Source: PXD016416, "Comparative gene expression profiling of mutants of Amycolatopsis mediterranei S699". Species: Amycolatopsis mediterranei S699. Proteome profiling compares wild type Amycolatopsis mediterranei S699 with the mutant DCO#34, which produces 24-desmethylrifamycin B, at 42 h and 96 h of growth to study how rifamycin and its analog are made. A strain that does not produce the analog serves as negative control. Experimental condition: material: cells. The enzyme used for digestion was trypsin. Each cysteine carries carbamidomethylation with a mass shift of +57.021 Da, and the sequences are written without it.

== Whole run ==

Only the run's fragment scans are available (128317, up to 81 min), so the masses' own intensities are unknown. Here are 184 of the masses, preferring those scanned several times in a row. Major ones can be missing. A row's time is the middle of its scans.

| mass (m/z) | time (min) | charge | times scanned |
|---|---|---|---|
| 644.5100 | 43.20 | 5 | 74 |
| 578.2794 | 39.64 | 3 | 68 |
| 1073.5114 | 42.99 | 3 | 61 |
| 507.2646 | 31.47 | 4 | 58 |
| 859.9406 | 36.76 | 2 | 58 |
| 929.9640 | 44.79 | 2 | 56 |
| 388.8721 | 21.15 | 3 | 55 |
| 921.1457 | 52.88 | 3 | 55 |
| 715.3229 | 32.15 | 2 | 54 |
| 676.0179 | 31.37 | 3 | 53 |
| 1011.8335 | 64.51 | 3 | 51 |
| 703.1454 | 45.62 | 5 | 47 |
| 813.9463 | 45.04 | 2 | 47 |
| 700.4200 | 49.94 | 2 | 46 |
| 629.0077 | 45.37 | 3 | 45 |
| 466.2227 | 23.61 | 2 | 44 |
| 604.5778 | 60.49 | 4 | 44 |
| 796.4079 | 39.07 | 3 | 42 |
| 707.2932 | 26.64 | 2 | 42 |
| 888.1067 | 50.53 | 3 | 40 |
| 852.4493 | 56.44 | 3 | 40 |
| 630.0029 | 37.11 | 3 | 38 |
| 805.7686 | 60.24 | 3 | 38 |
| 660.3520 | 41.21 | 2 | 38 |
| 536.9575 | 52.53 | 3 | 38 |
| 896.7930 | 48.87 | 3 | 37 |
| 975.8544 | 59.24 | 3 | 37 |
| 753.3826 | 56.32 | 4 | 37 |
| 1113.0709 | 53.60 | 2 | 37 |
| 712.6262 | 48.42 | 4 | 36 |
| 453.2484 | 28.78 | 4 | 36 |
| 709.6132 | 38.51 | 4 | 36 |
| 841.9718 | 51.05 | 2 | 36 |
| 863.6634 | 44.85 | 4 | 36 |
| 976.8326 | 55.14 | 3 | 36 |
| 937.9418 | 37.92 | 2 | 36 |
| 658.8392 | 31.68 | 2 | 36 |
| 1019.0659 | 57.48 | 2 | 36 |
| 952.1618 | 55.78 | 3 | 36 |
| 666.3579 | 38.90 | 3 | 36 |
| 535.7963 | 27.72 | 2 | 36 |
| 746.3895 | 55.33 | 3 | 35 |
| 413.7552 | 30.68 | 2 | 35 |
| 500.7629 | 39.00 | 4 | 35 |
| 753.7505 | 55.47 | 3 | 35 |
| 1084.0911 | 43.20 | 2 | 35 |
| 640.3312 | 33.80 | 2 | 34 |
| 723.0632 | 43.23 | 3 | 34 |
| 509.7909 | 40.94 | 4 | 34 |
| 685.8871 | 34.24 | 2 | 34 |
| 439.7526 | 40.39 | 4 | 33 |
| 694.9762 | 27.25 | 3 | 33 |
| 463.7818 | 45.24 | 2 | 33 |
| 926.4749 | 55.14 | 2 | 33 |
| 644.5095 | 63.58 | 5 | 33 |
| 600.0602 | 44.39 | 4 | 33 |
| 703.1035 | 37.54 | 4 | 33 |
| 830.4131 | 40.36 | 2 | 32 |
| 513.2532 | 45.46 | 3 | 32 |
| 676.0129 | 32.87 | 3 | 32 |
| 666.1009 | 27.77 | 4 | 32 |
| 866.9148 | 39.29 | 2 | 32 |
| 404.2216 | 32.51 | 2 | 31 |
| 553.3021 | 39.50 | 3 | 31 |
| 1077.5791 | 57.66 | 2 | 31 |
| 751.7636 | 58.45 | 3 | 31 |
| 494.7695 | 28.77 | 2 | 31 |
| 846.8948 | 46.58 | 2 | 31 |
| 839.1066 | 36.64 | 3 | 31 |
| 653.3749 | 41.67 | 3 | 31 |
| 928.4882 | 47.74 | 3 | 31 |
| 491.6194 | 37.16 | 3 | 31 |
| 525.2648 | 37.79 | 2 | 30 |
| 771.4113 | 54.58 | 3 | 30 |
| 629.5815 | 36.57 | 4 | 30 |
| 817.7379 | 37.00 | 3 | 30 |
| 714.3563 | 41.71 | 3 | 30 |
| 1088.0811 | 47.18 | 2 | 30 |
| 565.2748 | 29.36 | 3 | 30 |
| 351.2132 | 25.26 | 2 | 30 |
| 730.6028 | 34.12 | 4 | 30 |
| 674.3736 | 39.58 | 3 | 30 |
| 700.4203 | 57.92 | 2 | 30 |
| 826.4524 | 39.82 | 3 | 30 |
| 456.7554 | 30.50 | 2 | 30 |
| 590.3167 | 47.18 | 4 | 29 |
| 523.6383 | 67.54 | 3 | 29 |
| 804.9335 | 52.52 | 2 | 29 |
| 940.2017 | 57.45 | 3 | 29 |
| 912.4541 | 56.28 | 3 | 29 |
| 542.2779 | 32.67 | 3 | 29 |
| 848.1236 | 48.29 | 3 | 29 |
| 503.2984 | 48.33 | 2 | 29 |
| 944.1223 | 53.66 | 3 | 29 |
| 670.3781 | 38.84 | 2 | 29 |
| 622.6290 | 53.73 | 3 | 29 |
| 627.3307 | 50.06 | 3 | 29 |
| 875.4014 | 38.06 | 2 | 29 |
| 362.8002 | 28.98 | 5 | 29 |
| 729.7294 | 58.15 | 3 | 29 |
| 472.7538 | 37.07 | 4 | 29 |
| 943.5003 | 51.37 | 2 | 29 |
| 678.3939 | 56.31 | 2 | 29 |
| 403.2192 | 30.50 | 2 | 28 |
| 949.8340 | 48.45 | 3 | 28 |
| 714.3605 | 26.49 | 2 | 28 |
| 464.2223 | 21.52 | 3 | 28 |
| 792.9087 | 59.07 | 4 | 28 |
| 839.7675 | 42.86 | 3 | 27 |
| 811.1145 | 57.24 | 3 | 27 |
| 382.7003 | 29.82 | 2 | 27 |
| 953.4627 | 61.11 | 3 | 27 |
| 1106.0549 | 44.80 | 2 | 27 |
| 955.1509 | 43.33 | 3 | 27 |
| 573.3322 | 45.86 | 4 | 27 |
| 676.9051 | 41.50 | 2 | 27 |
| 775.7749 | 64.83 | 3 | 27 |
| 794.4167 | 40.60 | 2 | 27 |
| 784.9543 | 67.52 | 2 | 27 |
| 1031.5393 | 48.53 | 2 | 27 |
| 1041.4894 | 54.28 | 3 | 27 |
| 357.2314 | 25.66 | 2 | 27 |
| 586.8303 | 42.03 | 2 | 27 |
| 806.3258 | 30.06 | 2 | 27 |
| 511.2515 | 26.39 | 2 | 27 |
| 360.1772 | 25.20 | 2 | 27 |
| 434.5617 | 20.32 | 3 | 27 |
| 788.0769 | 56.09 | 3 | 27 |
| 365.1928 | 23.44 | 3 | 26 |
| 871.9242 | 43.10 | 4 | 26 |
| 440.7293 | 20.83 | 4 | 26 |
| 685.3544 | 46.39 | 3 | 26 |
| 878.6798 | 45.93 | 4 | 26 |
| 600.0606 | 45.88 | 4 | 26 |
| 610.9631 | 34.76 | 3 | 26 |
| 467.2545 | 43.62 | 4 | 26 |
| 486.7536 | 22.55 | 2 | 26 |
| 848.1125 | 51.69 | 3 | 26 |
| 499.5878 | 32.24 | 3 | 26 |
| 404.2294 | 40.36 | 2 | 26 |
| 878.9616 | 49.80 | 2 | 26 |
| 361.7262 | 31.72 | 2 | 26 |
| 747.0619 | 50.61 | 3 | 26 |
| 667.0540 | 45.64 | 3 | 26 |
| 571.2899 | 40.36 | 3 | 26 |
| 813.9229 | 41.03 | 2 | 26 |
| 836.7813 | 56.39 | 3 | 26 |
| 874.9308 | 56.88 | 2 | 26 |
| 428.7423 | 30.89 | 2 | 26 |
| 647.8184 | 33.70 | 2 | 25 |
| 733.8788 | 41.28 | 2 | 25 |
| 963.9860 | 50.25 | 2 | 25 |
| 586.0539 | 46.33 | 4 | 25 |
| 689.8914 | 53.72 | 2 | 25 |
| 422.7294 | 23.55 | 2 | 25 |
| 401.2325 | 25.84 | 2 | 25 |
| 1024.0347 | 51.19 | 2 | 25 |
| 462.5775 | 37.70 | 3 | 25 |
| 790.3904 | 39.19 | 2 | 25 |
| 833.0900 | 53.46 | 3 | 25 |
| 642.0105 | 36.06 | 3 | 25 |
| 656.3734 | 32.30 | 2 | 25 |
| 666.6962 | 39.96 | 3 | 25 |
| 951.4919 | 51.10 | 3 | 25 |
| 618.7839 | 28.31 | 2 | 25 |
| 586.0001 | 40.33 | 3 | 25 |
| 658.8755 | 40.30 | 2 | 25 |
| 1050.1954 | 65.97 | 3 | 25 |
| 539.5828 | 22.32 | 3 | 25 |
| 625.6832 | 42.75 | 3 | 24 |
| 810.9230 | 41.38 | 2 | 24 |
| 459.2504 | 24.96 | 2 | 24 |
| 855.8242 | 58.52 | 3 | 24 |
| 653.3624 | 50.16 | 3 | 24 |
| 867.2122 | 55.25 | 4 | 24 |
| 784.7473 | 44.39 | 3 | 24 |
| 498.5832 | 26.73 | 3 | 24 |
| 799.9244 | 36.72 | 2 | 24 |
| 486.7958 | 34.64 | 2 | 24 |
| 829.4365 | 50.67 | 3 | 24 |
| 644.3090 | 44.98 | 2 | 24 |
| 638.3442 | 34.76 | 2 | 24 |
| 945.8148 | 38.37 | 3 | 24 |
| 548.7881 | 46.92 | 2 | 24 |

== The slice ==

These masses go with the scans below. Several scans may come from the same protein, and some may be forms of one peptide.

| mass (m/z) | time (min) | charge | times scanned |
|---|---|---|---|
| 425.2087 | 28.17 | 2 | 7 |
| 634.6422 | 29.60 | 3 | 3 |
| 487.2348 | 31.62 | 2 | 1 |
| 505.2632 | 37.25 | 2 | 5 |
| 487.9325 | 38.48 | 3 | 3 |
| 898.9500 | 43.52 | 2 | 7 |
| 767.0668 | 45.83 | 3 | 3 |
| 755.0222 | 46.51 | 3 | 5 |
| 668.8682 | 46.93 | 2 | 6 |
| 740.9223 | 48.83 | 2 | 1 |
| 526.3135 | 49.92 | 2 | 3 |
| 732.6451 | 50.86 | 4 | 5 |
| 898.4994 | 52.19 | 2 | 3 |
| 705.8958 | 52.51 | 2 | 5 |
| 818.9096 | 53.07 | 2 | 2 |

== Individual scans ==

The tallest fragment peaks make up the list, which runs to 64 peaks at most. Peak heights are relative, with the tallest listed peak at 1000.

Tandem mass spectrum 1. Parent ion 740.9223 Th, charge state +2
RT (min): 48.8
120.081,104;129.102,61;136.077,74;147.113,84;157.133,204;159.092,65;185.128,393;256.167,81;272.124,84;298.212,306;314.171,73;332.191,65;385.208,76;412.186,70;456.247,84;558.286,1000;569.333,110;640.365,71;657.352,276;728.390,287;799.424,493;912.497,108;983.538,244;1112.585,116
Fragment matches: 147.113 (y1); 332.191 (y3); 558.286 (y5); 657.352 (y6); 728.390 (y7); 799.424 (y8); 912.497 (y9); 983.538 (y10); 1112.585 (y11); 185.128 (b2); 298.212 (b3); 569.333 (b6); 129.102 (y1-H2O); 157.133 (a2); 272.124 (int. AEA); 314.171 (int. LAE); 385.208 (int. LAEA)
Match: ALLAEALAAVPEGQK
P(correct): 0.99
Next best: n/a
Protein: TIGR03084 family protein (RAM_14660, A0A9R0NVI9)

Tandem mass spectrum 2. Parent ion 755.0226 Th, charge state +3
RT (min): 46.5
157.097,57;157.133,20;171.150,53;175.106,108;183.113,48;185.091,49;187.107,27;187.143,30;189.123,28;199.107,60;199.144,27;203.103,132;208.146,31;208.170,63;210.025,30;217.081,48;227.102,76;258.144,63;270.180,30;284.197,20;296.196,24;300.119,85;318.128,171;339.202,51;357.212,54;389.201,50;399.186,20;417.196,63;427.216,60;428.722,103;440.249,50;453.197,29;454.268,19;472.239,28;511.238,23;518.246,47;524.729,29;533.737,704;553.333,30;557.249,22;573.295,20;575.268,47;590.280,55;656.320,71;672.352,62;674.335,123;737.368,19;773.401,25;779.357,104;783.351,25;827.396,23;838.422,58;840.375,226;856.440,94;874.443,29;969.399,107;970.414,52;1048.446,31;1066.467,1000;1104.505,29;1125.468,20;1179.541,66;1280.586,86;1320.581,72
Fragment matches: nothing assigned
Match: unidentified

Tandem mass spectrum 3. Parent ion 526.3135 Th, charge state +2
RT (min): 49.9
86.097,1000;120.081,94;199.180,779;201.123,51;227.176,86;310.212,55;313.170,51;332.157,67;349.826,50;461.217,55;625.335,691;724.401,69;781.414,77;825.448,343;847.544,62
Fragment matches: 625.335 (y5); 313.170 (y5++); 724.401 (y6); 825.448 (y7); 227.176 (b2); 310.212 (b3-H2O); 199.180 (a2); 201.123 (int. TV); 332.157 (int. PFS); 86.097 (imm L/I); 120.081 (imm F)
Match: LITVPFSFK
P(correct): 0.90
Next best: n/a
Protein: Cobaltochelatase subunit CobN (cobN, A0A9R0P3W8)

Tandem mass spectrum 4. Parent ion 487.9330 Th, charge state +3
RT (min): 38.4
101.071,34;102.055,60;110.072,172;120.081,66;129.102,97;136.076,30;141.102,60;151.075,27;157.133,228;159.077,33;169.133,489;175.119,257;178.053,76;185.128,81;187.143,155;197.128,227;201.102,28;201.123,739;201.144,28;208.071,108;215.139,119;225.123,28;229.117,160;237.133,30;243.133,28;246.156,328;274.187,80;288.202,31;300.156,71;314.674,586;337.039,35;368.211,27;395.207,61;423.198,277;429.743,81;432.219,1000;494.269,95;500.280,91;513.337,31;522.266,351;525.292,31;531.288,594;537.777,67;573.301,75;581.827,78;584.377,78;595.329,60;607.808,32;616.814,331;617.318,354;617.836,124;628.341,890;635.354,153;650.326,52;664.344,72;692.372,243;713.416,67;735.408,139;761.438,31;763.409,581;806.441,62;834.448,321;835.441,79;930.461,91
Fragment matches: 175.119 (y1); 246.156 (y2); 432.219 (y4); 531.288 (y5); 628.341 (y6); 314.674 (y6++); 423.198 (b4); 522.266 (b5); 635.354 (b6); 692.372 (b7); 763.409 (b8); 834.448 (b9); 395.207 (a4); 494.269 (a5); 169.133 (int. PV-CO); 197.128 (int. PV); 237.133 (int. HV); 102.055 (imm E); 110.072 (imm H)
Match: DGLHVLGAAPVGEAR
P(correct): 0.99
Next best: n/a
Protein: Cobaltochelatase subunit CobN (cobN, A0A9R0P3W8)

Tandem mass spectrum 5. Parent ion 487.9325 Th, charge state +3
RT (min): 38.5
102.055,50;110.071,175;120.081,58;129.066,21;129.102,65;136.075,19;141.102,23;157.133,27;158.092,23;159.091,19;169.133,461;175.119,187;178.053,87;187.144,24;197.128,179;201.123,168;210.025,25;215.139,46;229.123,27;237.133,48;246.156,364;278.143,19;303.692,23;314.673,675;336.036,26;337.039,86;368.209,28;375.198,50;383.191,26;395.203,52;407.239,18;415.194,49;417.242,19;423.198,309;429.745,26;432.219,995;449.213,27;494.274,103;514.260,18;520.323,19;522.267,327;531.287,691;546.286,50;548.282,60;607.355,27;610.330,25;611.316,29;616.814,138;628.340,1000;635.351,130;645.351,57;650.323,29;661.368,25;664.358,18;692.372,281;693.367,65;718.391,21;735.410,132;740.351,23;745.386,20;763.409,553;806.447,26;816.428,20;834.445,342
The same precursor as scan 4 and at about the same time. The peaks in common include that scan's b8, b9, y1, y2, y4, y5, y6 and y6++.
Fragment matches: 175.119 (y1); 246.156 (y2); 375.198 (y3); 432.219 (y4); 531.287 (y5); 628.340 (y6); 314.673 (y6++); 423.198 (b4); 522.267 (b5); 635.351 (b6); 692.372 (b7); 763.409 (b8); 834.445 (b9); 158.092 (y1-NH3); 415.194 (y4-NH3); 514.260 (y5-NH3); 610.330 (y6-H2O); 611.316 (y6-NH3); 816.428 (b9-H2O); 395.203 (a4); 494.274 (a5); 607.355 (a6); 735.410 (a8); 806.447 (a9); 129.066 (int. GA); 169.133 (int. PV-CO); 197.128 (int. PV); 237.133 (int. HV); 383.191 (int. PVGE); 407.239 (int. GLHV); 102.055 (imm E); 110.071 (imm H)
Match: DGLHVLGAAPVGEAR
P(correct): 0.99
Next best: n/a
Protein: Cobaltochelatase subunit CobN (cobN, A0A9R0P3W8)

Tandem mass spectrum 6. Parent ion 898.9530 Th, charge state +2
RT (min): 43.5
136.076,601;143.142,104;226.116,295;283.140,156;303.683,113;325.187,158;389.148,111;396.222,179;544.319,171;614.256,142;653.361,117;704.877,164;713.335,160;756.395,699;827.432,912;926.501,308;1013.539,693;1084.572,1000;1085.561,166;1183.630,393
Fragment matches: 544.319 (y5); 756.395 (y7); 827.432 (y8); 926.501 (y9); 1013.539 (y10); 1084.572 (y11); 1183.630 (y12); 704.877 (y15++); 389.148 (b3); 614.256 (b6); 713.335 (b7); 226.116 (int. PGA); 325.187 (int. PGAV); 396.222 (int. PGAVA)
Match: SWDPGAVASVAPDAQVAR
P(correct): 0.90
Next best: n/a
Protein: Cobaltochelatase subunit CobN (cobN, A0A9R0P3W8)

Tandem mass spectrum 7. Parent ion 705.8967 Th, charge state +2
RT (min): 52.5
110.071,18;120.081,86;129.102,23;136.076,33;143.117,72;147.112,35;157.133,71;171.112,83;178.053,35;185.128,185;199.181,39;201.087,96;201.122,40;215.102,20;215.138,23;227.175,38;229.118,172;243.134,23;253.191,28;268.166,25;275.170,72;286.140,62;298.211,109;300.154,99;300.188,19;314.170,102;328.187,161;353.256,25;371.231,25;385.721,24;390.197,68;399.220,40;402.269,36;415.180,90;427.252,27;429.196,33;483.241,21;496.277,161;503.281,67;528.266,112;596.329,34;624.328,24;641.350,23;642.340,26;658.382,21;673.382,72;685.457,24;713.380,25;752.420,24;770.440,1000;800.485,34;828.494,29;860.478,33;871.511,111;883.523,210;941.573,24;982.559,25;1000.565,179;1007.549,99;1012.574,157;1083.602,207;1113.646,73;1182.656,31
Fragment matches: 147.112 (y1); 275.170 (y3); 390.197 (y4); 503.281 (y5); 673.382 (y7); 770.440 (y8); 385.721 (y8++); 883.523 (y9); 1012.574 (y10); 1083.602 (y11); 1182.656 (y12); 229.118 (b2); 328.187 (b3); 399.220 (b4); 528.266 (b5); 641.350 (b6); 129.102 (y1-H2O); 752.420 (y8-H2O); 201.122 (a2); 300.188 (a3); 371.231 (a4); 143.117 (int. VA-CO); 171.112 (int. VA); 199.181 (int. LL-CO); 201.087 (int. AE); 215.102 (int. DV); 215.138 (int. EL-CO); 227.175 (int. LL); 243.134 (int. EL); 268.166 (int. LPG); 286.140 (int. DVA); 300.154 (int. VAE); 314.170 (int. AEL); 415.180 (int. DVAE); 496.277 (int. PGLLD)
Match: LDVAELPGLLDGAK
P(correct): 0.99
Next best: n/a
Protein: Cobaltochelatase subunit CobN (cobN, A0A9R0P3W8)
Probable second peptide in the scan: IALLEADVALGVVK [z=2] - 185.128 (b2); 298.211 (b3); 402.269 (y4); 685.457 (y7); 800.485 (y8); 1000.565 (y10); 1113.646 (y11)

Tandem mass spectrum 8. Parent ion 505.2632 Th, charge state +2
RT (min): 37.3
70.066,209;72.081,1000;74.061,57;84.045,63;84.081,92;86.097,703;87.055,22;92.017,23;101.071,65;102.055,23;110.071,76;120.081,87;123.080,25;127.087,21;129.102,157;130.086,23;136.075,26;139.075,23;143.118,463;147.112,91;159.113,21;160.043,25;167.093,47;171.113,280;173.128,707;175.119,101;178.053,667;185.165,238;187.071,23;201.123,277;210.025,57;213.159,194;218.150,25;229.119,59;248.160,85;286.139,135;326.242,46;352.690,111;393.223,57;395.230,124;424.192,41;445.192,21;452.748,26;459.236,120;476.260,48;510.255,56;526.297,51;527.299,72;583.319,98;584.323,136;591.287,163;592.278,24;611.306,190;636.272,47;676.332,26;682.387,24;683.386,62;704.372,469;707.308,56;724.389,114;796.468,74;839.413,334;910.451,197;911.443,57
Fragment matches: 147.112 (y1); 248.160 (y2); 395.230 (y3); 510.255 (y4); 611.306 (y5); 724.389 (y6); 839.413 (y7); 910.451 (y8); 171.113 (b2); 286.139 (b3); 129.102 (y1-H2O); 130.086 (y1-NH3); 143.118 (a2); 187.071 (int. AD); 201.123 (int. DI-CO); 229.119 (int. DI); 445.192 (int. DITD); 72.081 (imm V); 74.061 (imm T); 84.081 (imm K-NH3); 86.097 (imm L/I); 120.081 (imm F)
Match: VADITDFTK
P(correct): 0.99
Next best: n/a
Protein: Sugar ABC transporter periplasmic protein (RAM_22960, A0A9R0NYS1)
Probable second peptide in the scan: LVLVGPPGAGK [z=2] - 213.159 (b2); 326.242 (b3); 526.297 (y6); 583.319 (y7); 682.387 (y8)

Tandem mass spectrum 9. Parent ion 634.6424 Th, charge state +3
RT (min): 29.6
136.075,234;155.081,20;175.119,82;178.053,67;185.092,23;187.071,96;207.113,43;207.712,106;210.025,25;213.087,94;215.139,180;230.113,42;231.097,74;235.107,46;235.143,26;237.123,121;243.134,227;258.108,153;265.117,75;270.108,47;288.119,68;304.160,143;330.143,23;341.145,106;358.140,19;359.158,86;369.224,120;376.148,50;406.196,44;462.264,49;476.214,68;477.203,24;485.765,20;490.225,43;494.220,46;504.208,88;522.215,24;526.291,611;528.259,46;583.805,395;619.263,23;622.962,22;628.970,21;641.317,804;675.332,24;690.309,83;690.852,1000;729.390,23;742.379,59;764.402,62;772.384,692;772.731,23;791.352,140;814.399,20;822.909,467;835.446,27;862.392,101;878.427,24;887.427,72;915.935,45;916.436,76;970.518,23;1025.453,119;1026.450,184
Fragment matches: 175.119 (y1); 369.224 (y3); 462.264 (y9++); 526.291 (y11++); 583.805 (y12++); 641.317 (y13++); 690.852 (y14++); 772.384 (y15++); 822.909 (y16++); 887.427 (y17++); 915.935 (y18++); 258.108 (b3); 359.158 (b4); 522.215 (b5); 835.446 (y8-NH3); 814.399 (y16-NH3++); 878.427 (y17-H2O++); 341.145 (b4-H2O); 504.208 (b5-H2O); 230.113 (a3); 494.220 (a5); 628.970 (precursor-NH3+++); 187.071 (int. GE); 213.087 (int. ET-H2O); 231.097 (int. ET); 237.123 (int. TY-CO); 265.117 (int. TY); 270.108 (int. GET-H2O); 288.119 (int. GET); 136.075 (imm Y); 916.436 (y18++ isotope)
Match: AGETYVDDGAAAGAQRPPR
P(correct): 0.99
Next best: n/a
Protein: TIGR03084 family protein (RAM_14660, A0A9R0NVI9)
Probable second peptide in the scan: LEYATAEADER [z=2] - 243.134 (b2); 304.160 (y2); 406.196 (b3); 490.225 (y4); 619.263 (y5); 690.309 (y6); 791.352 (y7); 862.392 (y8); 1025.453 (y9)

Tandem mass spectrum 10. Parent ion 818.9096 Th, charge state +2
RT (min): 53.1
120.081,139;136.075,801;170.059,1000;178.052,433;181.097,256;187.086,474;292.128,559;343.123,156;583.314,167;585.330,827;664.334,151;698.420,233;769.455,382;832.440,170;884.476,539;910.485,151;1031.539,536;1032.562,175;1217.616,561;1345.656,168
Fragment matches: 585.330 (y5); 698.420 (y6); 769.455 (y7); 884.476 (y8); 1031.539 (y9); 1217.616 (y10); 1345.656 (y11); 292.128 (b2); 664.334 (y11-H2O++); 120.081 (imm F); 136.075 (imm Y)
Match: YQQWFDALPAELR
P(correct): 0.99
Next best: n/a
Protein: Cobaltochelatase subunit CobN (cobN, A0A9R0P3W8)

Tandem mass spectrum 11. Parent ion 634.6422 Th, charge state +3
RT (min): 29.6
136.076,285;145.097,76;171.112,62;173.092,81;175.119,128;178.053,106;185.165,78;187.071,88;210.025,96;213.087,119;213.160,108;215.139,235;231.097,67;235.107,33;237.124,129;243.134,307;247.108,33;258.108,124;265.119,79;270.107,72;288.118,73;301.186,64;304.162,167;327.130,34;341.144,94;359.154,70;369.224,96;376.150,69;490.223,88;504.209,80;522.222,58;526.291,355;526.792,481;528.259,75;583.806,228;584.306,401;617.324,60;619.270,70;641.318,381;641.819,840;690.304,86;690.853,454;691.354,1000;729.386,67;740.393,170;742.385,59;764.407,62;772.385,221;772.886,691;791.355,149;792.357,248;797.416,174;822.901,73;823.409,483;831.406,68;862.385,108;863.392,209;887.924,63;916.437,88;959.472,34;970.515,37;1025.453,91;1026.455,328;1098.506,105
The same precursor as scan 9 and at about the same time. Recurring here: that scan's y1, y3, y11++, y12++, y13++, y14++, y15++ and y16++.
Fragment matches: 175.119 (y1); 369.224 (y3); 526.291 (y11++); 583.806 (y12++); 641.318 (y13++); 690.853 (y14++); 772.385 (y15++); 822.901 (y16++); 258.108 (b3); 359.154 (b4); 522.222 (b5); 764.407 (y7-NH3); 341.144 (b4-H2O); 504.209 (b5-H2O); 270.107 (int. GET-H2O); 288.118 (int. GET); 136.076 (imm Y)
Match: AGETYVDDGAAAGAQRPPR
P(correct): 0.90
Next best: n/a
Protein: TIGR03084 family protein (RAM_14660, A0A9R0NVI9)
Probable second peptide in the scan: LEYATAEADER [z=2] - 243.134 (b2); 304.162 (y2); 490.223 (y4); 619.270 (y5); 690.304 (y6); 791.355 (y7); 862.385 (y8); 1025.453 (y9)

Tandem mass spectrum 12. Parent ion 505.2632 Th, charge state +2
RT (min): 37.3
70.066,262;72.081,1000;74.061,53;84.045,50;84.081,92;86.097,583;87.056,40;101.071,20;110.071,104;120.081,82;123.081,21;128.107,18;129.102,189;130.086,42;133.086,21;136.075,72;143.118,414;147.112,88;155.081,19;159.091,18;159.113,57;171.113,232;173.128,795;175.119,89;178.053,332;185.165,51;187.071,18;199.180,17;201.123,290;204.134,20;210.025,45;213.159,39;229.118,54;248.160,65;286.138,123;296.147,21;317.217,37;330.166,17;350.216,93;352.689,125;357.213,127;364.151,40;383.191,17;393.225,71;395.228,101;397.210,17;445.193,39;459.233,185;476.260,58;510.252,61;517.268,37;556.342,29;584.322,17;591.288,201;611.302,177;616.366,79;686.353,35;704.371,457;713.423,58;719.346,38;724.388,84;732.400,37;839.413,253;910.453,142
The same precursor as scan 8 and at about the same time. The peaks in common include that scan's y1, y2, y3, y4, y5, y6, y7 and y8.
Fragment matches: 147.112 (y1); 248.160 (y2); 395.228 (y3); 510.252 (y4); 611.302 (y5); 724.388 (y6); 839.413 (y7); 910.453 (y8); 171.113 (b2); 286.138 (b3); 129.102 (y1-H2O); 130.086 (y1-NH3); 143.118 (a2); 187.071 (int. AD); 201.123 (int. DI-CO); 229.118 (int. DI); 330.166 (int. DIT); 364.151 (int. TDF); 445.193 (int. DITD); 72.081 (imm V); 74.061 (imm T); 84.081 (imm K-NH3); 86.097 (imm L/I); 120.081 (imm F)
Match: VADITDFTK
P(correct): 0.99
Next best: n/a
Protein: Sugar ABC transporter periplasmic protein (RAM_22960, A0A9R0NYS1)
Probable second peptide in the scan: IVHPVEGAPGIELGK [z=3] - 204.134 (y2); 213.159 (b2); 317.217 (y3); 350.216 (b3); 616.366 (y6); 713.423 (y7); 732.400 (b7)

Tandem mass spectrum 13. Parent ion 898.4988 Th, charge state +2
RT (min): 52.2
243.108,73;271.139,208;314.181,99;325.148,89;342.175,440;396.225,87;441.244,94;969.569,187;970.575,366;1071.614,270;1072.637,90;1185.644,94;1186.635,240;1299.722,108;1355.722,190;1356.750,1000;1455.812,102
Fragment matches: 969.569 (y9); 1185.644 (y11); 271.139 (b3); 342.175 (b4); 441.244 (b5); 325.148 (b4-NH3); 314.181 (a4); 243.108 (int. GNA)
Match: VGNAVGLDTPASAIELLR
P(correct): 0.90
Next best: n/a
Protein: Cobaltochelatase subunit CobN (cobN, A0A9R0P3W8)

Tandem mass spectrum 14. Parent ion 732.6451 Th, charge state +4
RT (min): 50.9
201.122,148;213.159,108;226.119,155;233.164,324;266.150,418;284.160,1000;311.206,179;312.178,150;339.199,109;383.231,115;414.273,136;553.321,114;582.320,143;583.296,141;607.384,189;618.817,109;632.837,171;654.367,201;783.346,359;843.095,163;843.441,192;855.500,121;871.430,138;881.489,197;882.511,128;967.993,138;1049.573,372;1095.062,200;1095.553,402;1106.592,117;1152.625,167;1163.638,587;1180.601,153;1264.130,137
Fragment matches: 312.178 (y2); 553.321 (y4); 654.367 (y5); 881.489 (y7); 1049.573 (y9); 1106.592 (y10); 1163.638 (y11); 582.320 (y11++); 1095.062 (y21++); 843.095 (y25+++); 201.122 (b2); 284.160 (b3-H2O); 383.231 (b4-H2O); 226.119 (int. PAG); 339.199 (int. PAGI)
Match: LSTVPAGIAAEAHAYLAQGGPANLTQLHR
P(correct): 0.90
Next best: n/a
Protein: Cobaltochelatase subunit CobN (cobN, A0A9R0P3W8)

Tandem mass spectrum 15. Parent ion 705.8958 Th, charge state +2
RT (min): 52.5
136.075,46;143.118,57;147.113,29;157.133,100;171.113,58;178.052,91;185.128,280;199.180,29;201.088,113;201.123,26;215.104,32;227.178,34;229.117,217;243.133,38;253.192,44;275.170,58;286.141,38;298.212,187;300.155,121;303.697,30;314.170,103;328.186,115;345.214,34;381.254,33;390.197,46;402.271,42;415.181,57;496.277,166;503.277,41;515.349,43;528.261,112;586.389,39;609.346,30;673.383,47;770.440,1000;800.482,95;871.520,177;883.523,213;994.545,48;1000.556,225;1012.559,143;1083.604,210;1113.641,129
Same precursor as scan 7 and at about the same time. Shared peaks include scan 7's y3, y4, y5, y7, y8, y9, y10 and y11.
Fragment matches: 147.113 (y1); 275.170 (y3); 390.197 (y4); 503.277 (y5); 673.383 (y7); 770.440 (y8); 883.523 (y9); 1012.559 (y10); 1083.604 (y11); 229.117 (b2); 328.186 (b3); 528.261 (b5); 994.545 (y10-H2O); 201.123 (a2); 143.118 (int. VA-CO); 171.113 (int. VA); 201.088 (int. AE); 215.104 (int. DV); 243.133 (int. EL); 286.141 (int. DVA); 300.155 (int. VAE); 314.170 (int. AEL); 415.181 (int. DVAE); 496.277 (int. PGLLD)
Match: LDVAELPGLLDGAK
P(correct): 0.99
Next best: n/a
Protein: Cobaltochelatase subunit CobN (cobN, A0A9R0P3W8)
Probable second peptide in the scan: IALLEADVALGVVK [z=2] - 185.128 (b2); 298.212 (b3); 402.271 (y4); 586.389 (y6); 800.482 (y8); 871.520 (y9); 1113.641 (y11)

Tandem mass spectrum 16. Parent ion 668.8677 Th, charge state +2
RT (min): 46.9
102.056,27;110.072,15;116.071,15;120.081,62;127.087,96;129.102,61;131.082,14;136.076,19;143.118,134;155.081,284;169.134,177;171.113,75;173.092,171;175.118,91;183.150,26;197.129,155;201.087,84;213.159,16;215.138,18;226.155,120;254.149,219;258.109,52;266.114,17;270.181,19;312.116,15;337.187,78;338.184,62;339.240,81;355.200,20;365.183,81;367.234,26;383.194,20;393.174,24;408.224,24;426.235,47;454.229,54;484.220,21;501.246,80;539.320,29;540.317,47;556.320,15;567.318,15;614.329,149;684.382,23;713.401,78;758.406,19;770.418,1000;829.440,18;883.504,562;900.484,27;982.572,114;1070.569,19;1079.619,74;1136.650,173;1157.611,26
Fragment matches: 175.118 (y1); 338.184 (y2); 501.246 (y3); 614.329 (y4); 713.401 (y5); 770.418 (y6); 883.504 (y7); 982.572 (y8); 1079.619 (y9); 540.317 (y9++); 1136.650 (y10); 201.087 (b2); 258.109 (b3); 454.229 (b5); 567.318 (b6); 484.220 (y3-NH3); 173.092 (a2); 426.235 (a5); 539.320 (a6); 127.087 (int. GP-CO); 143.118 (int. IG-CO); 155.081 (int. GP); 169.134 (int. PV-CO); 171.113 (int. IG); 197.129 (int. PV); 213.159 (int. VI); 254.149 (int. GPV); 270.181 (int. VIG); 367.234 (int. GPVI); 383.194 (int. EGPV); 102.056 (imm E); 136.076 (imm Y)
Match: AEGPVIGVLYYR
P(correct): 0.99
Next best: n/a
Protein: Cobaltochelatase subunit CobN (cobN, A0A9R0P3W8)

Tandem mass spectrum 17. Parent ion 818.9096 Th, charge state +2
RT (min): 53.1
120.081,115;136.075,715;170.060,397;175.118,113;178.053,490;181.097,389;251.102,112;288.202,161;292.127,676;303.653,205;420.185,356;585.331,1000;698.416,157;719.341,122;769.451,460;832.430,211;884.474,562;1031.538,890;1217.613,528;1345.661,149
Same precursor as scan 10 and at about the same time. The peaks in common include that scan's b2, y5, y6, y7, y8, y9 and y10.
Fragment matches: 175.118 (y1); 288.202 (y2); 585.331 (y5); 698.416 (y6); 769.451 (y7); 884.474 (y8); 1031.538 (y9); 1217.613 (y10); 292.127 (b2); 420.185 (b3); 120.081 (imm F); 136.075 (imm Y)
Match: YQQWFDALPAELR
P(correct): 0.99
Next best: n/a
Protein: Cobaltochelatase subunit CobN (cobN, A0A9R0P3W8)

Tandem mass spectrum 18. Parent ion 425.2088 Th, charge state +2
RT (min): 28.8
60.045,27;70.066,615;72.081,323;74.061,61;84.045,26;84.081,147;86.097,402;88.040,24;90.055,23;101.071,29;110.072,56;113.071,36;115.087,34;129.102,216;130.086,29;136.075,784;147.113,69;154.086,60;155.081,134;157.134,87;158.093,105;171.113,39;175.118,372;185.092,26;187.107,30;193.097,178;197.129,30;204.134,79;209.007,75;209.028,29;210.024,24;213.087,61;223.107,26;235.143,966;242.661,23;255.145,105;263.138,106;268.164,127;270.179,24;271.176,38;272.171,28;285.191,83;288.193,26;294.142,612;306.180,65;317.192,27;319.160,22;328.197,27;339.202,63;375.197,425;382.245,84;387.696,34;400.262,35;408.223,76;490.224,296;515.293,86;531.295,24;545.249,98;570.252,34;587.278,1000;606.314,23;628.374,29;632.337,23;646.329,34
Fragment matches: 175.118 (y1); 375.197 (y3); 490.224 (y4); 587.278 (y5); 294.142 (y5++); 263.138 (b2); 158.093 (y1-NH3); 570.252 (y5-NH3); 235.143 (a2); 185.092 (int. PD-CO); 197.129 (int. VP); 213.087 (int. PD); 70.066 (imm P); 72.081 (imm V); 84.045 (imm E-H2O); 88.040 (imm D); 136.075 (imm Y)
Match: YVPDAER
P(correct): 0.90
Next best: n/a
Protein: Cobaltochelatase subunit CobN (cobN, A0A9R0P3W8)

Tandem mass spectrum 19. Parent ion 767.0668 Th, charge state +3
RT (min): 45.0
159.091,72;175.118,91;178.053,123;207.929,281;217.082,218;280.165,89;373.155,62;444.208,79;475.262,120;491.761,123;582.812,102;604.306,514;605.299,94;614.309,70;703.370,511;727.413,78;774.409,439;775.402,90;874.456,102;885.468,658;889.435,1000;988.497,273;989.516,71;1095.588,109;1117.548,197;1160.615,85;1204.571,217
Fragment matches: 175.118 (y1); 475.262 (y4); 604.306 (y5); 703.370 (y6); 774.409 (y7); 889.435 (y8); 988.497 (y9); 1117.548 (y10); 1204.571 (y11); 885.468 (b9); 491.761 (b10++); 1095.588 (b11); 582.812 (b12-H2O++); 217.082 (int. SE); 444.208 (int. KEDA)
Match: SALGLKEDAPLSEVDAVEQTAR
P(correct): 0.99
Next best: n/a
Protein: Cobaltochelatase subunit CobN (cobN, A0A9R0P3W8)

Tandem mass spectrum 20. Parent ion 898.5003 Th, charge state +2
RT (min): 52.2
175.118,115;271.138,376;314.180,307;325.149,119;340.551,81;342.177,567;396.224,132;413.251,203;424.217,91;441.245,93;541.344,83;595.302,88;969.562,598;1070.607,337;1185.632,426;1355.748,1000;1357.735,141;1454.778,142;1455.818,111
The same precursor as scan 13 and at about the same time. Shared peaks include that scan's b3, b4, b5, y9 and y11.
Fragment matches: 175.118 (y1); 969.562 (y9); 1070.607 (y10); 1185.632 (y11); 1355.748 (y13); 271.138 (b3); 342.177 (b4); 441.245 (b5); 325.149 (b4-NH3); 424.217 (b5-NH3); 314.180 (a4); 413.251 (a5)
Match: VGNAVGLDTPASAIELLR
P(correct): 0.90
Next best: n/a
Protein: Cobaltochelatase subunit CobN (cobN, A0A9R0P3W8)

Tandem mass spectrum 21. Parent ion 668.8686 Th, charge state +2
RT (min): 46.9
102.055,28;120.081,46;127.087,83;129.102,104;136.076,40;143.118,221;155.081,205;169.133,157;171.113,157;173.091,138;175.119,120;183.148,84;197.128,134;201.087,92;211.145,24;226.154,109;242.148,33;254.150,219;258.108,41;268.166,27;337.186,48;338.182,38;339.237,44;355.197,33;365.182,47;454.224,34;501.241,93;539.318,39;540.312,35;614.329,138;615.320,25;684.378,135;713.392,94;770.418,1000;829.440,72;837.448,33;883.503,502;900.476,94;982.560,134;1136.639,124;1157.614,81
Same precursor as scan 16 and at about the same time. The peaks in common include scan 16's y2, y3, y4, y5, y6, y7, y9++ and y10.
Fragment matches: 175.119 (y1); 338.182 (y2); 501.241 (y3); 614.329 (y4); 713.392 (y5); 770.418 (y6); 883.503 (y7); 540.312 (y9++); 1136.639 (y10); 201.087 (b2); 258.108 (b3); 454.224 (b5); 173.091 (a2); 127.087 (int. GP-CO); 143.118 (int. IG-CO); 155.081 (int. GP); 169.133 (int. PV-CO); 171.113 (int. IG); 197.128 (int. PV); 254.150 (int. GPV); 102.055 (imm E); 136.076 (imm Y)
Match: AEGPVIGVLYYR
P(correct): 0.99
Next best: n/a
Protein: Cobaltochelatase subunit CobN (cobN, A0A9R0P3W8)

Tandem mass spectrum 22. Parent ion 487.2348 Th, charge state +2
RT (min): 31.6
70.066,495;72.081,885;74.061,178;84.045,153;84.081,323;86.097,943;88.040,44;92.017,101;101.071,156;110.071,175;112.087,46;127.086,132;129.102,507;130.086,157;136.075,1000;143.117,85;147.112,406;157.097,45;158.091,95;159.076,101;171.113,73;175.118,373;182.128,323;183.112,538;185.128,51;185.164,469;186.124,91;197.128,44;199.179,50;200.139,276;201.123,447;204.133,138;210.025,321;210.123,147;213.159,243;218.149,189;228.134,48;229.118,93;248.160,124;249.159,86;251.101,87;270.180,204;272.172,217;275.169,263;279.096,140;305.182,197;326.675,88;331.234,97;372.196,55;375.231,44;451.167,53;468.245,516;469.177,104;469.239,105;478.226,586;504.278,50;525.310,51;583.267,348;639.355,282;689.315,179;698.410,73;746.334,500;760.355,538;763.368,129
Fragment matches: 147.112 (y1); 248.160 (y2); 305.182 (y3); 468.245 (y4); 583.267 (y5); 746.334 (y6); 228.134 (b2); 129.102 (y1-H2O); 130.086 (y1-NH3); 210.123 (b2-H2O); 101.071 (a1); 200.139 (a2); 478.226 (precursor-H2O++); 72.081 (imm V); 74.061 (imm T); 84.045 (imm Q-NH3); 84.081 (imm K-NH3); 88.040 (imm D); 136.075 (imm Y)
Match: QVYDYGTK
P(correct): 0.99
Next best: n/a
Protein: Sugar ABC transporter periplasmic protein (RAM_22960, A0A9R0NYS1)

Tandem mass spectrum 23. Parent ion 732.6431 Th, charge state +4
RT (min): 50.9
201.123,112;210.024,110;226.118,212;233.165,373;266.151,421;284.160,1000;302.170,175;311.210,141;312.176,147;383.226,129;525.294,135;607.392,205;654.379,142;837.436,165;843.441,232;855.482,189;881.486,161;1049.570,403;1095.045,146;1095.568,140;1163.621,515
Same precursor as scan 14 and at about the same time. Recurring here: that scan's b2, y2, y5, y7, y9, y11 and y21++.
Fragment matches: 312.176 (y2); 654.379 (y5); 881.486 (y7); 1049.570 (y9); 525.294 (y9++); 1163.621 (y11); 1095.045 (y21++); 201.123 (b2); 302.170 (b3); 284.160 (b3-H2O); 383.226 (b4-H2O); 226.118 (int. PAG)
Match: LSTVPAGIAAEAHAYLAQGGPANLTQLHR
P(correct): 0.90
Next best: n/a
Protein: Cobaltochelatase subunit CobN (cobN, A0A9R0P3W8)

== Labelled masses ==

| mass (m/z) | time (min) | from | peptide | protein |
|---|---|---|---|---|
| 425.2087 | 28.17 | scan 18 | YVPDAER | cobN |
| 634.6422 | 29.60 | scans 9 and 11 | AGETYVDDGAAAGAQRPPR | TIGR03084 family protein (A0A9R0NVI9) |
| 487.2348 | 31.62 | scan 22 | QVYDYGTK | Sugar ABC transporter periplasmic protein (A0A9R0NYS1) |
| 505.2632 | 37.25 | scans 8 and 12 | VADITDFTK | Sugar ABC transporter periplasmic protein (A0A9R0NYS1) |
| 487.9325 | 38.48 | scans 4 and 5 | DGLHVLGAAPVGEAR | cobN |
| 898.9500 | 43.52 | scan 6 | SWDPGAVASVAPDAQVAR | cobN |
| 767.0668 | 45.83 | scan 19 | SALGLKEDAPLSEVDAVEQTAR | cobN |
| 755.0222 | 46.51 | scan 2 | unlabelled | - |
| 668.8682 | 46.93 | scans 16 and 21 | AEGPVIGVLYYR | cobN |
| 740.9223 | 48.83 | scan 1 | ALLAEALAAVPEGQK | TIGR03084 family protein (A0A9R0NVI9) |
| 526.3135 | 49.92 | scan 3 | LITVPFSFK | cobN |
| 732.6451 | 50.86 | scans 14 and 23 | LSTVPAGIAAEAHAYLAQGGPANLTQLHR | cobN |
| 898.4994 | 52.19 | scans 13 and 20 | VGNAVGLDTPASAIELLR | cobN |
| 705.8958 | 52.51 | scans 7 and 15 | LDVAELPGLLDGAK | cobN |
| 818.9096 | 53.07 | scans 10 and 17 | YQQWFDALPAELR | cobN |

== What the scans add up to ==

- Scans 1, 9 and 11: 2 peptides of TIGR03084 family protein (RAM_14660, A0A9R0NVI9). These scans cover residues 75-93 and 104-118 of its 263 residues.
- Scans 3, 4, 5, 6, 7, 10, 13, 14, 15, 16, 17, 18, 19, 20, 21 and 23: 10 peptides of Cobaltochelatase subunit CobN (cobN, A0A9R0P3W8). These scans cover residues 30-43, 86-114, 145-156, 280-288, 298-304, 342-359, 421-433, 656-670, 696-717 and 727-744 of its 1187 residues.
- Scans 8, 12 and 22: 2 peptides of Sugar ABC transporter periplasmic protein (RAM_22960, A0A9R0NYS1). These scans cover residues 113-121 and 373-380 of its 429 residues.